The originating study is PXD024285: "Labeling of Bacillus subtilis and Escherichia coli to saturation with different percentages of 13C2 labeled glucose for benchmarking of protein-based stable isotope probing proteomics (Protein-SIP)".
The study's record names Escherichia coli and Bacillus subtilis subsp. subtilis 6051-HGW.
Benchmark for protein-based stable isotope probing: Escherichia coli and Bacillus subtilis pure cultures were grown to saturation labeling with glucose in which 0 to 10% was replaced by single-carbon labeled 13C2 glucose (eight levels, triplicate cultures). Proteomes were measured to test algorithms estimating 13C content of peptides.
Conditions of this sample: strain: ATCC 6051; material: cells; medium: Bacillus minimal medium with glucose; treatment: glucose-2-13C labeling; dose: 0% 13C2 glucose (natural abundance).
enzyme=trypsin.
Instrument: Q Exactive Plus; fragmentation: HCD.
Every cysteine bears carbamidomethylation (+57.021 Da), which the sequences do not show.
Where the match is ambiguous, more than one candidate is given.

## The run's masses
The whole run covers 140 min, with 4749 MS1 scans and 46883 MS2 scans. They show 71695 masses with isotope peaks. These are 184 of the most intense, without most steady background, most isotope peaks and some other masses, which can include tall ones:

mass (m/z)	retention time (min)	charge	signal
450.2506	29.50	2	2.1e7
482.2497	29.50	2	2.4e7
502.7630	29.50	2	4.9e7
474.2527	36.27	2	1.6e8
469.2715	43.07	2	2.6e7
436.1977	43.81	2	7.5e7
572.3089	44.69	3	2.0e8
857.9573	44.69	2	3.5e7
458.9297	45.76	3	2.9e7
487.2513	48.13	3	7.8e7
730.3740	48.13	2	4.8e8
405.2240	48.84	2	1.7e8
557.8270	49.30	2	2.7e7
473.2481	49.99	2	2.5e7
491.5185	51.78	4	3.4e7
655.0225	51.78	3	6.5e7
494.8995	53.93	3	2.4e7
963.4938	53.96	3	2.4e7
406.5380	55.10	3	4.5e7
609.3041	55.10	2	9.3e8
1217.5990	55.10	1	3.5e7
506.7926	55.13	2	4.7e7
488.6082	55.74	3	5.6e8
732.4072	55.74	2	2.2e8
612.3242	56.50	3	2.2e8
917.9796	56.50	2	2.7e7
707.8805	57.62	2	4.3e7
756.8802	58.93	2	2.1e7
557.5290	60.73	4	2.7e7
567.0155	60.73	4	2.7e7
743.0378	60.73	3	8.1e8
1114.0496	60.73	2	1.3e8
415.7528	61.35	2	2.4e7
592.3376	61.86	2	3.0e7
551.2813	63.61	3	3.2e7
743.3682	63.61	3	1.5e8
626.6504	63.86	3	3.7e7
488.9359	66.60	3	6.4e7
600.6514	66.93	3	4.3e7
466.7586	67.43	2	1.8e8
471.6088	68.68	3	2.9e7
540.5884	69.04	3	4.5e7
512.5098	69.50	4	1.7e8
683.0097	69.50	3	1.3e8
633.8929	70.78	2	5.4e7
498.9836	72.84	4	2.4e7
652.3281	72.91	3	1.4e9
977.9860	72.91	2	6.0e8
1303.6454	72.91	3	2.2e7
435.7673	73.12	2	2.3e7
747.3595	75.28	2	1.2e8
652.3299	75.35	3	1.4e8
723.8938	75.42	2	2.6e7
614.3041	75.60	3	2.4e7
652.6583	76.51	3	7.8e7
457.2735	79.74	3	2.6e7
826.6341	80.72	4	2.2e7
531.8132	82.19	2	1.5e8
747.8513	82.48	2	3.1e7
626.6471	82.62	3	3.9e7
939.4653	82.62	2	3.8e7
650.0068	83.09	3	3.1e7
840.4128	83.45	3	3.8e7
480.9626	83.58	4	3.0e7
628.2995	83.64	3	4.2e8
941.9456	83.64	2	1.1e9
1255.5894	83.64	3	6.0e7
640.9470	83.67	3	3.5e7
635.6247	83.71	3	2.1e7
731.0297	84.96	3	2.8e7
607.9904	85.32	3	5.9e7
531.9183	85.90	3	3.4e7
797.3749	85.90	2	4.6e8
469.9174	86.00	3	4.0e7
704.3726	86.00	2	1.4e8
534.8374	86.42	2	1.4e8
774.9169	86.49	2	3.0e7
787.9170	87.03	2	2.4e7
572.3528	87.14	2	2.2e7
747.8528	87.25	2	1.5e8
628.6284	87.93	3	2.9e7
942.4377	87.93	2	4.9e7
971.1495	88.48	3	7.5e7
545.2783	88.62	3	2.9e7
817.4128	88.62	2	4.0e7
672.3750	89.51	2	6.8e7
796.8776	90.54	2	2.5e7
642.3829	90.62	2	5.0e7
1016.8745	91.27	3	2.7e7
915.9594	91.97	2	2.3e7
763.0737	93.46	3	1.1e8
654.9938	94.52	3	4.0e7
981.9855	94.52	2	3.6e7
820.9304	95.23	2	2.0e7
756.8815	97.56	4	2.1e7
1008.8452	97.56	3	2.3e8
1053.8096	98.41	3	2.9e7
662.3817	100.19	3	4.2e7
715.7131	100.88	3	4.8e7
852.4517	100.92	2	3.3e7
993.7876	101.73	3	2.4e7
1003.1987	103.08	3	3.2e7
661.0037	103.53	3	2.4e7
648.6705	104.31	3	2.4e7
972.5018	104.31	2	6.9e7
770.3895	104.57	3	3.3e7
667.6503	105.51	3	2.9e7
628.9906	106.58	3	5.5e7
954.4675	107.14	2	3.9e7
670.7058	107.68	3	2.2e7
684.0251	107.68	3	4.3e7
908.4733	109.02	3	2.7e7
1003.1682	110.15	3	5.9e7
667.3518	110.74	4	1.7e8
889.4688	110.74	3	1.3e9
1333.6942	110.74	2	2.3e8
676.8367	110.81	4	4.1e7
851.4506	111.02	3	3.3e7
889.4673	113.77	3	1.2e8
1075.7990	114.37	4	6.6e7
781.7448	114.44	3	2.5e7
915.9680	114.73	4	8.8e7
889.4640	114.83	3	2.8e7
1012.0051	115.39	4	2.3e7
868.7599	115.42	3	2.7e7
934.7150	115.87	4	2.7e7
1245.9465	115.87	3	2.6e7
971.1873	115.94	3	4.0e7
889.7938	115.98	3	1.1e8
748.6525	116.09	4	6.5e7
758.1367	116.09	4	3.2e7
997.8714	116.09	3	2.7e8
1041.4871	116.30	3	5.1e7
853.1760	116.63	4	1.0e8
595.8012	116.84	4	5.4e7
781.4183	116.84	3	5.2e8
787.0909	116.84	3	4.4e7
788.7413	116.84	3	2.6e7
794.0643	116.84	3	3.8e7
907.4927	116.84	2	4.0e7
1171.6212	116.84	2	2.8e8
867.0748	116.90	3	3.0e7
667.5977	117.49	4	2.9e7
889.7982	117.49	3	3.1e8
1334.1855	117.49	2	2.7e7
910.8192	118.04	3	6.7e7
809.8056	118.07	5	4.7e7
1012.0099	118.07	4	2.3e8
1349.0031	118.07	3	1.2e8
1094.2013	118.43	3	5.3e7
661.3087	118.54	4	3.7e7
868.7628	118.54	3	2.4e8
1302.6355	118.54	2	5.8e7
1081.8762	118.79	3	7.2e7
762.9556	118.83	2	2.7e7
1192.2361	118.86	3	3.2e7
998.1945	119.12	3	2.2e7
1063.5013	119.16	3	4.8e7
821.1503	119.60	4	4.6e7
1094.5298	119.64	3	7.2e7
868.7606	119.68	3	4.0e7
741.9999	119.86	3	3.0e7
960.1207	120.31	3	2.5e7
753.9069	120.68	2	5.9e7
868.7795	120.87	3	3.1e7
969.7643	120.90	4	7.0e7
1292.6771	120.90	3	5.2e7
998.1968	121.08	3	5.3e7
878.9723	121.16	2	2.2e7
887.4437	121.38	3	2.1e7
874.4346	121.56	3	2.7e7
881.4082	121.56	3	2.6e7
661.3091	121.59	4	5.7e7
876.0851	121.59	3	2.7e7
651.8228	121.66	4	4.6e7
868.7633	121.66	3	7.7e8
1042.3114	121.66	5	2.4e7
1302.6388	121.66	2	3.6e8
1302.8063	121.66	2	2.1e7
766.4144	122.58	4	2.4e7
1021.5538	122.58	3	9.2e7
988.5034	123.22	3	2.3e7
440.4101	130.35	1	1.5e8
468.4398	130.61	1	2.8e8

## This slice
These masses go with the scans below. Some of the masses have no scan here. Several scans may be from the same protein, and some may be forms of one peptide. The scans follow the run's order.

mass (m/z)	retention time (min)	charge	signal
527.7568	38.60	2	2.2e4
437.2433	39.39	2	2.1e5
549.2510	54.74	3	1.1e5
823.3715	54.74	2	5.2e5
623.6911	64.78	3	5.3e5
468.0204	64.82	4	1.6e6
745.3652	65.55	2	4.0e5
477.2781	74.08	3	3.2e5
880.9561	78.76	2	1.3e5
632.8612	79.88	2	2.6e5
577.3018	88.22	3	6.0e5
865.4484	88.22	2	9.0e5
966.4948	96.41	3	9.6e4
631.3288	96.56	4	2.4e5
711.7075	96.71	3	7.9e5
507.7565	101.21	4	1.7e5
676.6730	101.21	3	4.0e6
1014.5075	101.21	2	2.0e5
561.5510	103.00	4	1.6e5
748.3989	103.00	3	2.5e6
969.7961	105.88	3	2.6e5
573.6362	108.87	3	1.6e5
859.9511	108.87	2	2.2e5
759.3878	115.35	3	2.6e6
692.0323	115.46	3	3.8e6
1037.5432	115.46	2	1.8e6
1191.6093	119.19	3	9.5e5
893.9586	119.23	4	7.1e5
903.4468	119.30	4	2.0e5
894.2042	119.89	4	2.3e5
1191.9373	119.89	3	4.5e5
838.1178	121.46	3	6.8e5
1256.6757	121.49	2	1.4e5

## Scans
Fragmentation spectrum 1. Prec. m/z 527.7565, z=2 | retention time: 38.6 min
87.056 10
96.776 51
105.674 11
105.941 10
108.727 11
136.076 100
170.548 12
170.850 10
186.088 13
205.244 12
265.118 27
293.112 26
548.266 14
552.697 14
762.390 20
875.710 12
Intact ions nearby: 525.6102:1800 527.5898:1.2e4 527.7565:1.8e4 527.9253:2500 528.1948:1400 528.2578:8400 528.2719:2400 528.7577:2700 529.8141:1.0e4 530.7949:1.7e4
Peaks accounted for: 548.266 (y5), 762.390 (y7 +TL), 293.112 (b2 +YE), 265.118 (a2), 186.088 (internal-QG), 136.076 (Imm-Y)
Top hit: YETLSQGEK, high, 90%

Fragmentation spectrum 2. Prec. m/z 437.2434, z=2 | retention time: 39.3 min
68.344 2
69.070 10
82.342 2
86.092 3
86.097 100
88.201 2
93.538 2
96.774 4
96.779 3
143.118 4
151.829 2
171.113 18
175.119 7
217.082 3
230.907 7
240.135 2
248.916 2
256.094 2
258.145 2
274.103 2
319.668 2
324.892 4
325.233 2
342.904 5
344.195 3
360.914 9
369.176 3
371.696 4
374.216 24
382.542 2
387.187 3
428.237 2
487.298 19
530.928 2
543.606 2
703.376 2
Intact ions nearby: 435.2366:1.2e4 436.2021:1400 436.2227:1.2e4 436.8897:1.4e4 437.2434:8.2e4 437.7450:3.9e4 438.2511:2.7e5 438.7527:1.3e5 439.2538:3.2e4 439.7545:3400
Peaks accounted for: 175.119 (y1 +R), 374.216 (y3 +AQ), 487.298 (y4 +I), 703.376 (y6 +SE), 171.113 (b2 +IG), 258.145 (b3 +S), 387.187 (b4 +E), 371.696 (y7-H2O 2+), 240.135 (b3-H2O), 369.176 (b4-H2O), 143.118 (a2), 428.237 (parent-H2O 2+), 217.082 (internal-SE), 256.094 (internal-GSE-H2O), 274.103 (internal-GSE), 86.097 (Imm-L/I)
Top hit: IGSEIAQR, very high, 99%

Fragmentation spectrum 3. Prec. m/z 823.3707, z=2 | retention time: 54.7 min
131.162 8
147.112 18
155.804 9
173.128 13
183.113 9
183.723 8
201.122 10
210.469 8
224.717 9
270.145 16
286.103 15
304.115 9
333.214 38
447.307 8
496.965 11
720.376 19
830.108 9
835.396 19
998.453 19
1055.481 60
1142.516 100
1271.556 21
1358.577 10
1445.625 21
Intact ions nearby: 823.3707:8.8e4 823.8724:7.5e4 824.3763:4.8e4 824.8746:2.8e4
Peaks accounted for: 147.112 (y1 +K), 333.214 (y3 +SV), 720.376 (y6 +NCI), 835.396 (y7 +D), 998.453 (y8 +Y), 1055.481 (y9 +G), 1142.516 (y10 +S), 1271.556 (y11 +E), 1358.577 (y12 +S), 1445.625 (y13 +S), 201.122 (b2 +IS), 183.113 (b2-H2O), 270.145 (b3-H2O), 173.128 (a2), 286.103 (internal-SSE-H2O), 304.115 (internal-SSE)
Top hit: ISSSESGYDNCISVK, very high, 99%

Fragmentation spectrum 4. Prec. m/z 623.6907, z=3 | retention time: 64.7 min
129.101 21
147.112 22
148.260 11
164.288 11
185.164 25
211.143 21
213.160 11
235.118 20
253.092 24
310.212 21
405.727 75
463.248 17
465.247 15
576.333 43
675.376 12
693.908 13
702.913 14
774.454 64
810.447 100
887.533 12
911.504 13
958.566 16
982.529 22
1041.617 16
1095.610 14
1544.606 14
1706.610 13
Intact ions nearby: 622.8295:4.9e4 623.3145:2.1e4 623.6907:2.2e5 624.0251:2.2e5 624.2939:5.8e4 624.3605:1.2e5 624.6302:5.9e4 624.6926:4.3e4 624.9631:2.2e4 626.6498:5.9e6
Peaks accounted for: 147.112 (y1 +K), 463.248 (y5), 576.333 (y6 +L), 810.447 (y8 +PH), 405.727 (y8 2+), 911.504 (y9 +T), 982.529 (y10 +A), 1095.610 (y11 +I), 702.913 (y14 2+ +PLV), 213.160 (b2 +LV), 465.247 (b4 +DH), 675.376 (b6 +PL), 774.454 (b7 +V), 887.533 (b8 +I), 958.566 (b9 +A), 129.101 (y1-H2O), 693.908 (y14-H2O 2+), 1041.617 (b10-H2O), 185.164 (a2), 211.143 (internal-PL), 235.118 (internal-HP), 253.092 (internal-DH), 310.212 (internal-PLV)
Top hit: LVDHPLVIATPHLGASTK, very high, 99%

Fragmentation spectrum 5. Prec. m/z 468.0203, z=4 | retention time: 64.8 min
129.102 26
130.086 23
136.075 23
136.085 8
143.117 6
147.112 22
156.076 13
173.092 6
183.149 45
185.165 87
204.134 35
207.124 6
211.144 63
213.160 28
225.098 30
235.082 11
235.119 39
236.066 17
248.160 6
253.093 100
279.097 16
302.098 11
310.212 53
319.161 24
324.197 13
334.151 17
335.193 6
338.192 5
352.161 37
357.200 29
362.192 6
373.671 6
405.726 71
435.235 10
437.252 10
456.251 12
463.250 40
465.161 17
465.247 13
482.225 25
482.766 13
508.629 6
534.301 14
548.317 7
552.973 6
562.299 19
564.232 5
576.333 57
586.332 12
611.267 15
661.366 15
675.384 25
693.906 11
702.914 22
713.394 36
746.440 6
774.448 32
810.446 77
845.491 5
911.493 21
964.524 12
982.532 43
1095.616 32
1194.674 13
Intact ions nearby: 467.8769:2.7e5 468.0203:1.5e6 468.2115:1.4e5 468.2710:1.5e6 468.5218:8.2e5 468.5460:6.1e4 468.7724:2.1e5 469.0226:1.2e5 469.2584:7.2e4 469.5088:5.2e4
Same neutral mass as scan 4, at another charge and at about the same time. Recurring here: that scan's y5, y6, y8, y8 2+, y9, y10, y11 and y14 2+.
Peaks accounted for: 147.112 (y1 +K), 248.160 (y2 +T), 335.193 (y3 +S), 463.250 (y5 +GA), 576.333 (y6 +L), 713.394 (y7 +H), 357.200 (y7 2+), 810.446 (y8 +P), 405.726 (y8 2+), 911.493 (y9 +T), 456.251 (y9 2+), 982.532 (y10 +A), 1095.616 (y11 +I), 548.317 (y11 2+), 1194.674 (y12 +V), 702.914 (y14 2+ +PL), 552.973 (y16 3+ +DH), 213.160 (b2 +LV), 465.247 (b4 +DH), 562.299 (b5 +P), 675.384 (b6 +L), 338.192 (b6 2+), 774.448 (b7 +V), 129.102 (y1-H2O), 130.086 (y1-NH3), 964.524 (y10-H2O), 482.766 (y10-H2O 2+), 693.906 (y14-H2O 2+), 185.165 (a2), 437.252 (a4), 534.301 (a5), 173.092 (internal-AT), 183.149 (internal-PL-CO), 207.124 (internal-HP-CO), 211.144 (internal-PL), 225.098 (internal-DH-CO), 235.119 (internal-HP), 253.093 (internal-DH), 310.212 (internal-PLV), 352.161 (internal-VDH)
Top hit: LVDHPLVIATPHLGASTK, very high, 99%

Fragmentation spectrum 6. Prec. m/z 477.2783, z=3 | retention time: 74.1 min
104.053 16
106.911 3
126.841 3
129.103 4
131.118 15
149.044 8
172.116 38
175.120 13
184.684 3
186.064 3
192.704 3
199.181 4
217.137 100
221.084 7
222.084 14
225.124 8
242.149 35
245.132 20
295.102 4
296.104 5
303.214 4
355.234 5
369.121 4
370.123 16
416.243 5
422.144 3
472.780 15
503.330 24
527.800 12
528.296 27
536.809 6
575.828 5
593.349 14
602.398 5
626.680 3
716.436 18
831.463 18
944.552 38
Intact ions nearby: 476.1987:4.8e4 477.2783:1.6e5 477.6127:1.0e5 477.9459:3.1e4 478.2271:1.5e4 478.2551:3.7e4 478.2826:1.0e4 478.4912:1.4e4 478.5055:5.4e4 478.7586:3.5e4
Peaks accounted for: 175.120 (y1 +R), 303.214 (y2 +K), 503.330 (y4 +SL), 602.398 (y5 +V), 716.436 (y6 +N), 831.463 (y7 +D), 944.552 (y8 +L), 472.780 (y8 2+), 536.809 (y9 2+ +Q), 593.349 (y10 2+ +L), 245.132 (b2 +MI), 527.800 (y9-H2O 2+), 528.296 (y9-NH3 2+), 217.137 (a2), 242.149 (internal-LQ), 355.234 (internal-ILQ), 104.053 (Imm-M)
Top hit: MILQLDNVSLKR, very high, 99%

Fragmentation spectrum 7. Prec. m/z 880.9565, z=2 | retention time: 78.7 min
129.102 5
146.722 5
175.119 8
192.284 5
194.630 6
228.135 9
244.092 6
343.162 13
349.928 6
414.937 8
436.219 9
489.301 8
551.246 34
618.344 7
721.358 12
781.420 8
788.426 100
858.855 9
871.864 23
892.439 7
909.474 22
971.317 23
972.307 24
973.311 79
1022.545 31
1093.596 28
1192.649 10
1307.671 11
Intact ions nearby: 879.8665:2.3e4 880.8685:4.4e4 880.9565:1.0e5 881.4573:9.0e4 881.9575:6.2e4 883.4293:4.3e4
Peaks accounted for: 489.301 (y5), 618.344 (y6 +E), 781.420 (y7 +Y), 909.474 (y8 +Q), 1022.545 (y9 +I), 1093.596 (y10 +A), 1192.649 (y11 +V), 1307.671 (y12 +D), 129.102 (y1-H2O), 892.439 (y8-NH3), 436.219 (b4-H2O), 551.246 (b5-H2O), 721.358 (b7-H2O), 343.162 (internal-VQD)
Top hit: EPVQDVAIQYEGTIAK, very high, 99%

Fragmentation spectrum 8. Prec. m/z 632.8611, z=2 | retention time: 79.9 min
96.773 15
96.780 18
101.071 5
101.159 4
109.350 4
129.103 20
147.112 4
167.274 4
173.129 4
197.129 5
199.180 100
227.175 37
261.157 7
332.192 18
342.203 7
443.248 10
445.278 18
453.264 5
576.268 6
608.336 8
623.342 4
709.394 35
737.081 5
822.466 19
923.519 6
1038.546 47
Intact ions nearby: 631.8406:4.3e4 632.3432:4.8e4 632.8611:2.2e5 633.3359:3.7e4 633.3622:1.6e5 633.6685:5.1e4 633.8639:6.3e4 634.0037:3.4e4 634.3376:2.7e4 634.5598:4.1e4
Peaks accounted for: 147.112 (y1 +K), 261.157 (y2 +N), 332.192 (y3 +A), 445.278 (y4 +I), 608.336 (y5 +Y), 709.394 (y6 +T), 822.466 (y7 +I), 923.519 (y8 +T), 1038.546 (y9 +D), 227.175 (b2 +LL), 342.203 (b3 +D), 443.248 (b4 +T), 129.103 (y1-H2O), 453.264 (y8-H2O 2+), 199.180 (a2)
Top hit: LLDTITYIANK, very high, 99%

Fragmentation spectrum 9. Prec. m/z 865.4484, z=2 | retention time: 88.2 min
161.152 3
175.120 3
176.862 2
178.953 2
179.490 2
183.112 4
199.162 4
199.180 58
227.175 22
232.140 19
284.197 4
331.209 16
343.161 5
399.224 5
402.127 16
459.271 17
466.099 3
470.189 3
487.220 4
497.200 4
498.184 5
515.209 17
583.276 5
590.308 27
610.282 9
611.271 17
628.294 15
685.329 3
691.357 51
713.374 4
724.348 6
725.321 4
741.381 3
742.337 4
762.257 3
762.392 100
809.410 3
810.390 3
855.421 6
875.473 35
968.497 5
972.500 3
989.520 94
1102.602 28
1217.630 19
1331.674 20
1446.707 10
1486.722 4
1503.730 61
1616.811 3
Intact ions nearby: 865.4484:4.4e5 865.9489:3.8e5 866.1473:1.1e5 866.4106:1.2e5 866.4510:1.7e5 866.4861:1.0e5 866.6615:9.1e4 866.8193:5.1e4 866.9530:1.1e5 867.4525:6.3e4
Peaks accounted for: 175.120 (y1 +R), 232.140 (y2 +G), 331.209 (y3 +V), 459.271 (y4 +Q), 590.308 (y5 +M), 691.357 (y6 +T), 762.392 (y7 +A), 875.473 (y8 +I), 989.520 (y9 +N), 1102.602 (y10 +I), 1217.630 (y11 +D), 1331.674 (y12 +N), 1446.707 (y13 +D), 1503.730 (y14 +G), 1616.811 (y15 +L), 227.175 (b2 +IL), 284.197 (b3 +G), 399.224 (b4 +D), 628.294 (b6 +ND), 741.381 (b7 +I), 855.421 (b8 +N), 968.497 (b9 +I), 972.500 (y9-NH3), 610.282 (b6-H2O), 611.271 (b6-NH3), 724.348 (b7-NH3), 199.180 (a2), 343.161 (internal-NDI), 402.127 (internal-GDND)
Top hit: ILGDNDINIATMQVGR, very high, 99%

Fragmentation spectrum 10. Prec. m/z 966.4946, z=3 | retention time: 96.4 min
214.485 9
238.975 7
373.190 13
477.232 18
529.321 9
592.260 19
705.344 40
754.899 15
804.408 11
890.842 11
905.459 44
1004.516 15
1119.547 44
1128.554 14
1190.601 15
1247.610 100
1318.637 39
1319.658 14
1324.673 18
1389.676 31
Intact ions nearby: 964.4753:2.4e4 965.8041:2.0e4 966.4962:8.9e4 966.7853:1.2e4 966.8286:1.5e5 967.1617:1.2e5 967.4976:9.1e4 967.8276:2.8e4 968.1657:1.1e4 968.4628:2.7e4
Peaks accounted for: 477.232 (y4), 592.260 (y5 +D), 705.344 (y6 +L), 804.408 (y7 +V), 905.459 (y8 +T), 1004.516 (y9 +V), 1119.547 (y10 +D), 1190.601 (y11 +A), 1247.610 (y12 +G), 1318.637 (y13 +A), 1389.676 (y14 +A), 373.190 (b3 +VLC), 1128.554 (b12), 1324.673 (b14 +PV)
Top hit: VLCLASGGGQQGPVLAAAGADVTVLDNSEK, high, 90%

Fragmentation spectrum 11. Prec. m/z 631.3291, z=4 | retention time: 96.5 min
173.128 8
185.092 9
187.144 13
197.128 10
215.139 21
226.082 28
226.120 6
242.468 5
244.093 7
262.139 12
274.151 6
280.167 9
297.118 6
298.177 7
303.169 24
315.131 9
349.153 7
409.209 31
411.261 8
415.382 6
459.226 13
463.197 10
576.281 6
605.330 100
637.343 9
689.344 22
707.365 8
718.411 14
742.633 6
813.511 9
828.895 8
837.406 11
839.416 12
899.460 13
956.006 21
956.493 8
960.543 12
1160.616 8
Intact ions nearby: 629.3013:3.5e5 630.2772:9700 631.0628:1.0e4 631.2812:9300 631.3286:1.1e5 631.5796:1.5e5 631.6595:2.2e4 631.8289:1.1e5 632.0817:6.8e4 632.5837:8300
Peaks accounted for: 262.139 (y2 +DK), 409.209 (y3 +F), 605.330 (y5 +PV), 303.169 (y5 2+), 718.411 (y6 +L), 960.543 (y8 +EI), 1160.616 (y10 +AE), 899.460 (y15 2+), 956.006 (y16 2+ +L), 244.093 (b2 +EN), 315.131 (b3 +A), 226.082 (b2-H2O), 297.118 (b3-H2O), 837.406 (b15-H2O 2+), 185.092 (internal-PS), 197.128 (internal-PV), 280.167 (internal-PSI-H2O), 298.177 (internal-PSI), 411.261 (internal-PSIL), 459.226 (internal-PVFD)
Top hit: ENAPSILYVTHHAEEILPVFDK, high, 90%

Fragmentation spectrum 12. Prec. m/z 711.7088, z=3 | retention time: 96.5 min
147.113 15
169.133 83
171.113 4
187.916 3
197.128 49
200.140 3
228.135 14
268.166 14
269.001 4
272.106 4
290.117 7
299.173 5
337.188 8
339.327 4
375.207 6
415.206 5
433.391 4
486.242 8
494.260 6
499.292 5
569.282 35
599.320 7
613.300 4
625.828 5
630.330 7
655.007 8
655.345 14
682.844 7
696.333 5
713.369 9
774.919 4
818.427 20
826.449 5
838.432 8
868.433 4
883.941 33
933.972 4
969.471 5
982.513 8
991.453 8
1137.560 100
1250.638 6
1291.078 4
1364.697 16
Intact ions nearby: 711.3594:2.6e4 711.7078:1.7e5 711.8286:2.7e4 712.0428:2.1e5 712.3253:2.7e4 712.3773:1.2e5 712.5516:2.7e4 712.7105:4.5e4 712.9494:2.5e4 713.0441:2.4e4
Peaks accounted for: 147.113 (y1 +K), 494.260 (y4 +EFA), 838.432 (y7 +TKD), 969.471 (y8 +M), 1137.560 (y10 +PA), 569.282 (y10 2+), 1250.638 (y11 +L), 625.828 (y11 2+), 1364.697 (y12 +N), 682.844 (y12 2+), 774.919 (y14 2+ +AI), 818.427 (y15 2+ +S), 883.941 (y16 2+ +M), 655.007 (y18 3+ +PV), 171.113 (b2 +GL), 268.166 (b3 +P), 200.140 (y2-H2O), 169.133 (internal-PV-CO), 197.128 (internal-PV), 228.135 (internal-IN), 272.106 (internal-MSA-H2O), 290.117 (internal-MSA), 299.173 (internal-AIN), 599.320 (internal-PVMSAI), 655.345 (y18 3+ isotope)
Top hit: GLPVMSAINLPAMTKDEFAK, very high, 99%

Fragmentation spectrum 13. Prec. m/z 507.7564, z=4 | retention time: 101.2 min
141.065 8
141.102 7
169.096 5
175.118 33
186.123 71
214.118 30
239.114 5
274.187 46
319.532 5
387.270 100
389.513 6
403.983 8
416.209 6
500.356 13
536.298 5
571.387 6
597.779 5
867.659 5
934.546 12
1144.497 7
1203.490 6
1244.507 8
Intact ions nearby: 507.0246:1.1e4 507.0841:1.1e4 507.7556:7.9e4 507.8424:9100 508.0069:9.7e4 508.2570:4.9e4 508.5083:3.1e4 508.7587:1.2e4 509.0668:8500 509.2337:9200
Peaks accounted for: 175.118 (y1 +R), 274.187 (y2 +V), 387.270 (y3 +L), 500.356 (y4 +L), 571.387 (y5 +A), 934.546 (y8 +TFD), 536.298 (y9 2+ +H), 214.118 (b2 +NV), 186.123 (a2), 239.114 (internal-HT)
Top hit: NVADAEDELHTFDALLVR, high, 90%

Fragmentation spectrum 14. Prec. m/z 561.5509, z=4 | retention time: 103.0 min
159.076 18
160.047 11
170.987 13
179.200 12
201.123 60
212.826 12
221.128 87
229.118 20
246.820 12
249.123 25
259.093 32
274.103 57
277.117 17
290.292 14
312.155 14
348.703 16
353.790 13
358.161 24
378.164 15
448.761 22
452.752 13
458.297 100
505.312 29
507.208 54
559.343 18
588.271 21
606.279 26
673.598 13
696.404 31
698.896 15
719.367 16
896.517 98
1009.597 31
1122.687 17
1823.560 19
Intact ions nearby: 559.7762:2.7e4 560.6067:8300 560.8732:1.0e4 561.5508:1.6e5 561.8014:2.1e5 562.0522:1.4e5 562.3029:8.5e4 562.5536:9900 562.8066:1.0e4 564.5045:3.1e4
Peaks accounted for: 458.297 (y4), 559.343 (y5 +T), 696.404 (y6 +H), 348.703 (y6 2+), 896.517 (y8 +TV), 448.761 (y8 2+), 1009.597 (y9 +I), 505.312 (y9 2+), 1122.687 (y10 +I), 249.123 (b2 +TF), 378.164 (b3 +E), 507.208 (b4 +E), 606.279 (b5 +V), 719.367 (b6 +L), 588.271 (b5-H2O), 221.128 (a2), 159.076 (internal-SA), 201.123 (internal-TV), 229.118 (internal-EV), 259.093 (internal-EE), 274.103 (internal-SAD), 277.117 (internal-FE), 358.161 (internal-EEV)
Top hit: TFEEVLESADIITVHTPLTK, very high, 99%

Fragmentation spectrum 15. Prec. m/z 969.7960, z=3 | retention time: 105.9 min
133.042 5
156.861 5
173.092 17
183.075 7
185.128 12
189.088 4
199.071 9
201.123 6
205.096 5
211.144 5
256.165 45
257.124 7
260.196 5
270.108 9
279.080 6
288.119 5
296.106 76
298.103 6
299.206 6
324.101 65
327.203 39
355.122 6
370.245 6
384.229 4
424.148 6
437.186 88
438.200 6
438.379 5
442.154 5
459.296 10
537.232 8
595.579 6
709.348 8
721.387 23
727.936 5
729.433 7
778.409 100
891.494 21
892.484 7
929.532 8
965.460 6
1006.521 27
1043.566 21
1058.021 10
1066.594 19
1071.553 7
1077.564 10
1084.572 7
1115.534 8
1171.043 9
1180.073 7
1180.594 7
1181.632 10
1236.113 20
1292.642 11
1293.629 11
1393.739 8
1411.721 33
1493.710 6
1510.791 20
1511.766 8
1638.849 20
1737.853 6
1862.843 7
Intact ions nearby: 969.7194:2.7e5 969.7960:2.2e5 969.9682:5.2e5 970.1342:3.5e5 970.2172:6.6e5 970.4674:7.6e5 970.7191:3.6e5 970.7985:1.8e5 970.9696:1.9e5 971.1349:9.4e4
Peaks accounted for: 729.433 (y6), 929.532 (y8 +SL), 1066.594 (y9 +H), 1181.632 (y10 +D), 1411.721 (y12 +TE), 1510.791 (y13 +V), 1638.849 (y14 +Q), 1058.021 (y18 2+), 1115.534 (y19 2+ +D), 1236.113 (y21 2+ +LQ), 1292.642 (y22 2+ +L), 324.101 (b2 +CY), 437.186 (b3 +L), 370.245 (y3-NH3), 1293.629 (y11-NH3), 1171.043 (y20-NH3 2+), 133.042 (a1), 296.106 (a2), 201.123 (internal-VT), 327.203 (internal-VQV)
Top hit: CYLLQDDDFVQVTEDHSLVNELVR, high, 90%

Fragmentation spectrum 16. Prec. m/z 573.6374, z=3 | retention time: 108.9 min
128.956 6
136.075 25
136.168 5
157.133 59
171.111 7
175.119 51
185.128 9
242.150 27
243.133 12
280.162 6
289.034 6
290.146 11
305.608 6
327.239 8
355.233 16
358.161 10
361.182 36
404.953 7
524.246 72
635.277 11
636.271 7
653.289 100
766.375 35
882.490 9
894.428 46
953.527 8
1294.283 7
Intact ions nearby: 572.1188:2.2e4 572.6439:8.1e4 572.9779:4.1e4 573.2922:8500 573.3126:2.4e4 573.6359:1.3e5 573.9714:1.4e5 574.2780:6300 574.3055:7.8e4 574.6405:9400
Peaks accounted for: 175.119 (y1 +R), 290.146 (y2 +D), 361.182 (y3 +A), 524.246 (y4 +Y), 653.289 (y5 +E), 766.375 (y6 +I), 894.428 (y8 +GA), 185.128 (b2 +AI), 242.150 (b3 +G), 355.233 (b4 +L), 882.490 (b9), 953.527 (b10 +A), 635.277 (y5-H2O), 157.133 (a2), 327.239 (a4), 171.111 (internal-IG), 243.133 (internal-LE), 358.161 (internal-LED), 136.075 (Imm-Y)
Top hit: AIGLLEDLGAIEYADR, very high, 99%

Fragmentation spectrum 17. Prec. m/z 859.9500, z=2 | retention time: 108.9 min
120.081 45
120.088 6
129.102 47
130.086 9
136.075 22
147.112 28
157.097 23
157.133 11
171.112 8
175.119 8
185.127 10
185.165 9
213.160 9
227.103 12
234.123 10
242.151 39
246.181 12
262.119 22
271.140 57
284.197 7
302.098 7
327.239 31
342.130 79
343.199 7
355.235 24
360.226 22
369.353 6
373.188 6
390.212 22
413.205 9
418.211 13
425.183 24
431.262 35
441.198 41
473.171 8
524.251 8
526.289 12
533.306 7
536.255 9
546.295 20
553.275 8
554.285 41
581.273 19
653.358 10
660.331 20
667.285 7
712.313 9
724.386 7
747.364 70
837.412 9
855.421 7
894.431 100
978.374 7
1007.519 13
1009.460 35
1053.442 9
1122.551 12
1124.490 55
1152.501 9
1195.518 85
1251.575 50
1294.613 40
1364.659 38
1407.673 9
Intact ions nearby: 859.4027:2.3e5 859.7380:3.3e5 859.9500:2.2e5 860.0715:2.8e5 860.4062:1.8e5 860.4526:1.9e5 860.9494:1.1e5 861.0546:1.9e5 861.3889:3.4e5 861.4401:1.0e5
The same neutral mass as scan 16, at another charge and at about the same time. Shared peaks include that scan's b2, b3, b4, y1, y4 and y8.
Peaks accounted for: 175.119 (y1 +R), 524.251 (y4 +YAD), 837.412 (y7 +AIE), 894.431 (y8 +G), 1007.519 (y9 +L), 1122.551 (y10 +D), 1251.575 (y11 +E), 1364.659 (y12 +L), 185.127 (b2 +AI), 242.151 (b3 +G), 355.235 (b4 +L), 157.133 (a2), 327.239 (a4), 284.197 (internal-IGL), 136.075 (Imm-Y)
Top hit: AIGLLEDLGAIEYADR, very high, 99%

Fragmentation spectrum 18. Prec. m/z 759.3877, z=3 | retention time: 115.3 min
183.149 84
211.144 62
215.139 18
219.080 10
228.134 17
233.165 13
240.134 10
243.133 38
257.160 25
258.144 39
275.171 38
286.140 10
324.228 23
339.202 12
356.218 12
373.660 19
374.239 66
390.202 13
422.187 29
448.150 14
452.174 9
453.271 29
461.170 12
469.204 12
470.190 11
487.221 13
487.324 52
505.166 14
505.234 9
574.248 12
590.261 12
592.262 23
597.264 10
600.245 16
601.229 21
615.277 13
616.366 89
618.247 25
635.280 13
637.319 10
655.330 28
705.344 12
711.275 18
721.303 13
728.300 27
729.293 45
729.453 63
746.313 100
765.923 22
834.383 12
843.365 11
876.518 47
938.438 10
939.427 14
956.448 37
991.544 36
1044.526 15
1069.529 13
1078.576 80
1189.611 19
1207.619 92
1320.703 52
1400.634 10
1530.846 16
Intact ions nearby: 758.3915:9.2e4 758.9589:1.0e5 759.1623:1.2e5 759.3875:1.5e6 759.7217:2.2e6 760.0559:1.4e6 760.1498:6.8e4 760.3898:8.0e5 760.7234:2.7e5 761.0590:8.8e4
Peaks accounted for: 275.171 (y2 +QK), 374.239 (y3 +V), 487.324 (y4 +I), 616.366 (y5 +E), 729.453 (y6 +I), 876.518 (y7 +F), 991.544 (y8 +D), 1078.576 (y9 +S), 1207.619 (y10 +E), 1320.703 (y11 +I), 1530.846 (y13 +PL), 765.923 (y13 2+), 219.080 (b2 +MS), 448.150 (b4 +ND), 505.166 (b5 +G), 746.313 (b7 +LQ), 843.365 (b8 +P), 956.448 (b9 +L), 1069.529 (b10 +I), 1400.634 (b13 +ESD), 257.160 (y2-H2O), 258.144 (y2-NH3), 1189.611 (y10-H2O), 600.245 (b6-H2O), 601.229 (b6-NH3), 728.300 (b7-H2O), 729.293 (b7-NH3), 938.438 (b9-H2O), 939.427 (b9-NH3), 183.149 (internal-PL-CO), 211.144 (internal-PL), 215.139 (internal-IE-CO), 228.134 (internal-VQ), 243.133 (internal-IE), 286.140 (internal-DGL), 324.228 (internal-PLI), 339.202 (internal-LQP), 356.218 (internal-LIE), 390.202 (internal-FIE), 453.271 (internal-PLIE), 655.330 (internal-PLIESD)
Top hit: MSNDGLQPLIESDFIEIVQK, very high, 99%

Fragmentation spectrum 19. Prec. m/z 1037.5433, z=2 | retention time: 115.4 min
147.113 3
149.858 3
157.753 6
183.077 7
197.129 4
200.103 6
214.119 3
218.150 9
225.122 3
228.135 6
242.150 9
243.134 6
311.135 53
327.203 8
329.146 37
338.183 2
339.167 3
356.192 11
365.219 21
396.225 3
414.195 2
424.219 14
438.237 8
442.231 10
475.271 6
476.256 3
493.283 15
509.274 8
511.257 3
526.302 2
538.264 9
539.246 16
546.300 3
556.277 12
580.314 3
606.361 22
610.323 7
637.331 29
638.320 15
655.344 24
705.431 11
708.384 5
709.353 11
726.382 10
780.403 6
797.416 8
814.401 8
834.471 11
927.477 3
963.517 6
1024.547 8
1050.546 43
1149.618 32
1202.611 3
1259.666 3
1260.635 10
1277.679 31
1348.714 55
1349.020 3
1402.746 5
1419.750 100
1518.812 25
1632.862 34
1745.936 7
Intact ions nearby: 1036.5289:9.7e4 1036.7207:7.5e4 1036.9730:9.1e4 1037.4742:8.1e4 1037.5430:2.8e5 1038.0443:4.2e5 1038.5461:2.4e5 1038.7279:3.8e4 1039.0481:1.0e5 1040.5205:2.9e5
Peaks accounted for: 147.113 (y1 +K), 218.150 (y2 +A), 365.219 (y3 +F), 493.283 (y4 +Q), 606.361 (y5 +L), 705.431 (y6 +V), 834.471 (y7 +E), 963.517 (y8 +E), 1050.546 (y9 +S), 1149.618 (y10 +V), 1277.679 (y11 +Q), 1348.714 (y12 +A), 1419.750 (y13 +A), 1518.812 (y14 +V), 1632.862 (y15 +N), 1745.936 (y16 +L), 329.146 (b3 +EAQ), 442.231 (b4 +L), 556.277 (b5 +N), 655.344 (b6 +V), 726.382 (b7 +A), 797.416 (b8 +A), 1024.547 (b10 +QV), 475.271 (y4-H2O), 476.256 (y4-NH3), 1259.666 (y11-H2O), 183.077 (b2-H2O), 311.135 (b3-H2O), 424.219 (b4-H2O), 538.264 (b5-H2O), 539.246 (b5-NH3), 637.331 (b6-H2O), 638.320 (b6-NH3), 709.353 (b7-NH3), 200.103 (internal-AQ), 214.119 (internal-NV), 228.135 (internal-LN), 242.150 (internal-QL), 327.203 (internal-LNV), 356.192 (internal-QLN)
Top hit: EAQLNVAAQVSEEVLQFAK, very high, 99%

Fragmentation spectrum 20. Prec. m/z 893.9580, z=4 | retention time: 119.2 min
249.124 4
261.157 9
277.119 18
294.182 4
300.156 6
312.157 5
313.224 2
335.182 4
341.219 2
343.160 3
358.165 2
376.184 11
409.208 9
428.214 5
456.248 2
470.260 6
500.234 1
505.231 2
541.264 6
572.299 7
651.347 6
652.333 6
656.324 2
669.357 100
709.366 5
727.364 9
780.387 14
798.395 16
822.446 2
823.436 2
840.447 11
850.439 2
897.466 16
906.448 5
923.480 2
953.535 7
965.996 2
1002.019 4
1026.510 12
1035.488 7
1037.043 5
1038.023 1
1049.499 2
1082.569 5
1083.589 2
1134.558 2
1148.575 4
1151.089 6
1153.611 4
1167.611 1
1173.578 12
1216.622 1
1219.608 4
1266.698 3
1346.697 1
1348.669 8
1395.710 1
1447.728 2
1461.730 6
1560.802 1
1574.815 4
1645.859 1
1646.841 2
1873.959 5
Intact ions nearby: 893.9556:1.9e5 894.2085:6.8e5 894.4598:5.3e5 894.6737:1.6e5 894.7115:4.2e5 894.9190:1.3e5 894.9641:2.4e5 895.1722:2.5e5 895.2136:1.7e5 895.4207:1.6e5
Peaks accounted for: 261.157 (y2 +NK), 376.184 (y3 +D), 572.299 (y5 +PV), 669.357 (y6 +P), 335.182 (y6 2+), 798.395 (y7 +E), 897.466 (y8 +V), 1026.510 (y9 +E), 1173.578 (y10 +F), 850.439 (y16 2+), 341.219 (b4), 456.248 (b5 +D), 656.324 (b7 +EA), 727.364 (b8 +A), 840.447 (b9 +L), 953.535 (b10 +L), 1082.569 (b11 +E), 1153.611 (b12 +A), 1266.698 (b13 +L), 1873.959 (b19), 965.996 (b20 2+ +G), 1037.043 (b22 2+ +AA), 1151.089 (b24 2+ +LD), 651.347 (y6-H2O), 652.333 (y6-NH3), 780.387 (y7-H2O), 822.446 (b9-H2O), 313.224 (a4), 249.124 (internal-FE-CO), 277.119 (internal-FE), 294.182 (internal-PPV), 300.156 (internal-ALD), 312.157 (internal-PVD), 409.208 (internal-PPVD), 428.214 (internal-ALEN), 505.231 (internal-FEVE)
Top hit: GGIIDEAALLEALENGHVAGAALDVFEVEPPVDNK, very high, 99%

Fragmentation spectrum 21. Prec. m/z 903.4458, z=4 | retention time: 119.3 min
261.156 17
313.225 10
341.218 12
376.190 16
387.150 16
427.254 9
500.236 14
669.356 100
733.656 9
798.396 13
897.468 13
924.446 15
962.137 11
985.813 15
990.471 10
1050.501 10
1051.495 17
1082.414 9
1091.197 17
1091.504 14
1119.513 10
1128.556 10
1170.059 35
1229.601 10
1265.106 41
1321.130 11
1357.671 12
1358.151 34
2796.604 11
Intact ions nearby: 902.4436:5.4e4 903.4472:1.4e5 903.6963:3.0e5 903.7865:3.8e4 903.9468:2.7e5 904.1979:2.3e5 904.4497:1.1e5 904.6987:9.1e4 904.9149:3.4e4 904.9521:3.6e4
Peaks accounted for: 261.156 (y2 +NK), 376.190 (y3 +D), 669.356 (y6 +PPV), 798.396 (y7 +E), 897.468 (y8 +V), 1051.495 (y20 2+), 1229.601 (y23 2+ +LEN), 1265.106 (y24 2+ +A), 924.446 (y26 3+ +LE), 962.137 (y27 3+ +L), 985.813 (y28 3+ +A), 1128.556 (y32 3+), 341.218 (b4), 1170.059 (b24 2+), 1357.671 (b27 2+ +VFE), 1321.130 (y25-NH3 2+), 313.225 (a4), 387.150 (internal-DEAA), 427.254 (internal-ALLE)
Top hit: GGIIDEAALLEALENGHVAGAALDVFEVEPPVDNK and a calcium ion in place of two protons (+37.947 Da), position not fixed by the fragments, low, 40%

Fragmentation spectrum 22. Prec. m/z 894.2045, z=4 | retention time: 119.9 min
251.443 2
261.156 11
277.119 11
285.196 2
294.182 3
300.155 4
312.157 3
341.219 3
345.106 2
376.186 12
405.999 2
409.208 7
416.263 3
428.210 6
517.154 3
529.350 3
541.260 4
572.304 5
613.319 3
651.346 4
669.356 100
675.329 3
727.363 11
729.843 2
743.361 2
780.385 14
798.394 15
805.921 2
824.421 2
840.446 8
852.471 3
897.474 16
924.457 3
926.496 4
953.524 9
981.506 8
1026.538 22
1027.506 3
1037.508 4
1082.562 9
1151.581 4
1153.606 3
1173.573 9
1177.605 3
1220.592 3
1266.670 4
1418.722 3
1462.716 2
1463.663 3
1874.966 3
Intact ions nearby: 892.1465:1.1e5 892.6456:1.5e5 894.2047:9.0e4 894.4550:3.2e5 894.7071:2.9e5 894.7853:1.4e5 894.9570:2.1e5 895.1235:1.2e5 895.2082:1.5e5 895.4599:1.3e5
Against scan 20, this peptide measures about 0.99 Da heavier. The peaks in common include that scan's b13, y2, y3, y5, y6, y7, y8 and y10. Moved by the same mass, divided by the ion's charge: that scan's b19 to 1874.966, b24 2+ to 1151.581.
Peaks accounted for: 261.156 (y2 +NK), 376.186 (y3 +D), 572.304 (y5 +PV), 669.356 (y6 +P), 798.394 (y7 +E), 897.474 (y8 +V), 1173.573 (y10 +FE), 341.219 (b4), 727.363 (b8), 840.446 (b9 +L), 953.524 (b10 +L), 1082.562 (b11 +E), 1153.606 (b12 +A), 1266.670 (b13 +L), 1874.966 (b19), 1037.508 (b22 2+ +GAA), 1151.581 (b24 2+ +LD), 651.346 (y6-H2O), 780.385 (y7-H2O), 926.496 (y18-H2O 2+), 277.119 (internal-FE), 294.182 (internal-PPV), 300.155 (internal-ALD), 312.157 (internal-PVD), 409.208 (internal-PPVD)
Top hit: GGIIDEAALLEALEN[Deamidated]GHVAGAALDVFEVEPPVDNK, high, 85%

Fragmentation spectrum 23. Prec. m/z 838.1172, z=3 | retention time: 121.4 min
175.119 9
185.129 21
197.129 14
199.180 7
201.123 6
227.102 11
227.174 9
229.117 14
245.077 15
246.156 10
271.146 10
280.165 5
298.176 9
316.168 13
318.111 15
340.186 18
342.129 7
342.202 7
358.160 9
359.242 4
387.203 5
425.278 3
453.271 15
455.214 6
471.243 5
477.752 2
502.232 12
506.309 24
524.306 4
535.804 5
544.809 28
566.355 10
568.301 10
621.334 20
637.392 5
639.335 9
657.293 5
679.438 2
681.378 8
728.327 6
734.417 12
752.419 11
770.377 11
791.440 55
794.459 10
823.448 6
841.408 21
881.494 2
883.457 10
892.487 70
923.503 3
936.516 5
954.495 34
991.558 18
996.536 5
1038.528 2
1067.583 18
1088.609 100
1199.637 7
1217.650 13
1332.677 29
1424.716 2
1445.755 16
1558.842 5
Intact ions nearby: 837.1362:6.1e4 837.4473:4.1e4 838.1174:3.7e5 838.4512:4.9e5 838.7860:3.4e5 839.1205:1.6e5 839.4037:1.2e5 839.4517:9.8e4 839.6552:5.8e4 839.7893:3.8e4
Peaks accounted for: 175.119 (y1 +R), 246.156 (y2 +A), 359.242 (y3 +I), 506.309 (y4 +F), 621.334 (y5 +D), 734.417 (y6 +L), 791.440 (y7 +G), 892.487 (y8 +T), 991.558 (y9 +V), 1088.609 (y10 +P), 544.809 (y10 2+), 1217.650 (y11 +E), 1332.677 (y12 +D), 1445.755 (y13 +L), 1558.842 (y14 +I), 185.129 (b2 +AL), 316.168 (b3 +M), 387.203 (b4 +A), 502.232 (b5 +D), 728.327 (b7 +PE), 841.408 (b8 +L), 954.495 (b9 +L), 1067.583 (b10 +I), 535.804 (y10-H2O 2+), 1199.637 (y11-H2O), 197.129 (internal-PV), 199.180 (internal-LL-CO), 201.123 (internal-VT), 227.102 (internal-PE), 227.174 (internal-LL), 229.117 (internal-LD), 245.077 (internal-DE), 280.165 (internal-PVT-H2O), 298.176 (internal-PVT), 318.111 (internal-MAD), 340.186 (internal-PEL), 342.129 (internal-DPE), 342.202 (internal-ILD), 358.160 (internal-LDE), 453.271 (internal-PELL), 455.214 (internal-DPEL), 471.243 (internal-ILDE), 566.355 (internal-PELLI), 679.438 (internal-PELLIL)
Top hit: ALMADPELLILDEPVTGLDFIAR, very high, 99%

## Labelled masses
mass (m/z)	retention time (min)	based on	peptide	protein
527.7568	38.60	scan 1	YETLSQGEK	ylmA
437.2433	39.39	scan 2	IGSEIAQR	serA
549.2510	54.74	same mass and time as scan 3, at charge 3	ISSSESGYDNCISVK	serA
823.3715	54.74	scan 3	ISSSESGYDNCISVK	serA
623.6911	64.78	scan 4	LVDHPLVIATPHLGASTK	serA
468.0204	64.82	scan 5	LVDHPLVIATPHLGASTK	serA
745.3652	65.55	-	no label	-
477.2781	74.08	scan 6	MILQLDNVSLKR	ylmA
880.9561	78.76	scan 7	EPVQDVAIQYEGTIAK	serA
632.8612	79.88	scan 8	LLDTITYIANK	ylmA
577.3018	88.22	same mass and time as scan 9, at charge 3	ILGDNDINIATMQVGR	serA
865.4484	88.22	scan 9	ILGDNDINIATMQVGR	serA
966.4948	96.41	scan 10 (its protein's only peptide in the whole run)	VLCLASGGGQQGPVLAAAGADVTVLDNSEK	ybaJ (rests on one peptide)
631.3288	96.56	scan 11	ENAPSILYVTHHAEEILPVFDK	ylmA
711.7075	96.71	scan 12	GLPVMSAINLPAMTKDEFAK	serA
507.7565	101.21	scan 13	NVADAEDELHTFDALLVR	serA
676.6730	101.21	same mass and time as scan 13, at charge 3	NVADAEDELHTFDALLVR	serA
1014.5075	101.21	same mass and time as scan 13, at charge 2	NVADAEDELHTFDALLVR	serA
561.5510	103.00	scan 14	TFEEVLESADIITVHTPLTK	serA
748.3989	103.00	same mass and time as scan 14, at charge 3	TFEEVLESADIITVHTPLTK	serA
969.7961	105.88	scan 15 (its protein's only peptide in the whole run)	CYLLQDDDFVQVTEDHSLVNELVR	prpC (rests on one peptide)
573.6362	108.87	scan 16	AIGLLEDLGAIEYADR	ylmA
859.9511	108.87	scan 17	AIGLLEDLGAIEYADR	ylmA
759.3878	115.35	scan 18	MSNDGLQPLIESDFIEIVQK	serA
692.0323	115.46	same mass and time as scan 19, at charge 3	EAQLNVAAQVSEEVLQFAK	serA
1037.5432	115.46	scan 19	EAQLNVAAQVSEEVLQFAK	serA
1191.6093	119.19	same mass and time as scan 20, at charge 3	GGIIDEAALLEALENGHVAGAALDVFEVEPPVDNK	serA
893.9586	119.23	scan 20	GGIIDEAALLEALENGHVAGAALDVFEVEPPVDNK	serA
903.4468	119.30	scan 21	GGIIDEAALLEALENGHVAGAALDVFEVEPPVDNK plus a calcium ion in place of two protons (+37.947 Da), site not determined (only a guess)	serA, if the peptide is right
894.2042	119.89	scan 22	GGIIDEAALLEALEN[Deamidated]GHVAGAALDVFEVEPPVDNK	serA
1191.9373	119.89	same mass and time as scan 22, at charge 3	GGIIDEAALLEALEN[Deamidated]GHVAGAALDVFEVEPPVDNK	serA
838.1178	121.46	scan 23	ALMADPELLILDEPVTGLDFIAR	ylmA
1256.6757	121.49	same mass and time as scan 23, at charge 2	ALMADPELLILDEPVTGLDFIAR	ylmA

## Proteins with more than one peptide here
- Scans 1, 6, 8, 11, 16, 17 and 23: 6 peptides of Uncharacterized ABC transporter ATP-binding protein YlmA (ylmA, O31723). These scans cover residues 1-12, 122-137, 139-147, 155-177 and 180-212 of its 264 residues.
- Scans 2, 3, 4, 5, 7, 9, 12, 13, 14, 18, 19, 20 and 22: 11 peptides of D-3-phosphoglycerate dehydrogenase (serA, P35136). These scans cover residues 10-47, 149-156, 185-204, 230-321, 342-357, 400-414 and 470-485 of its 525 residues. Scan 21 may belong here too.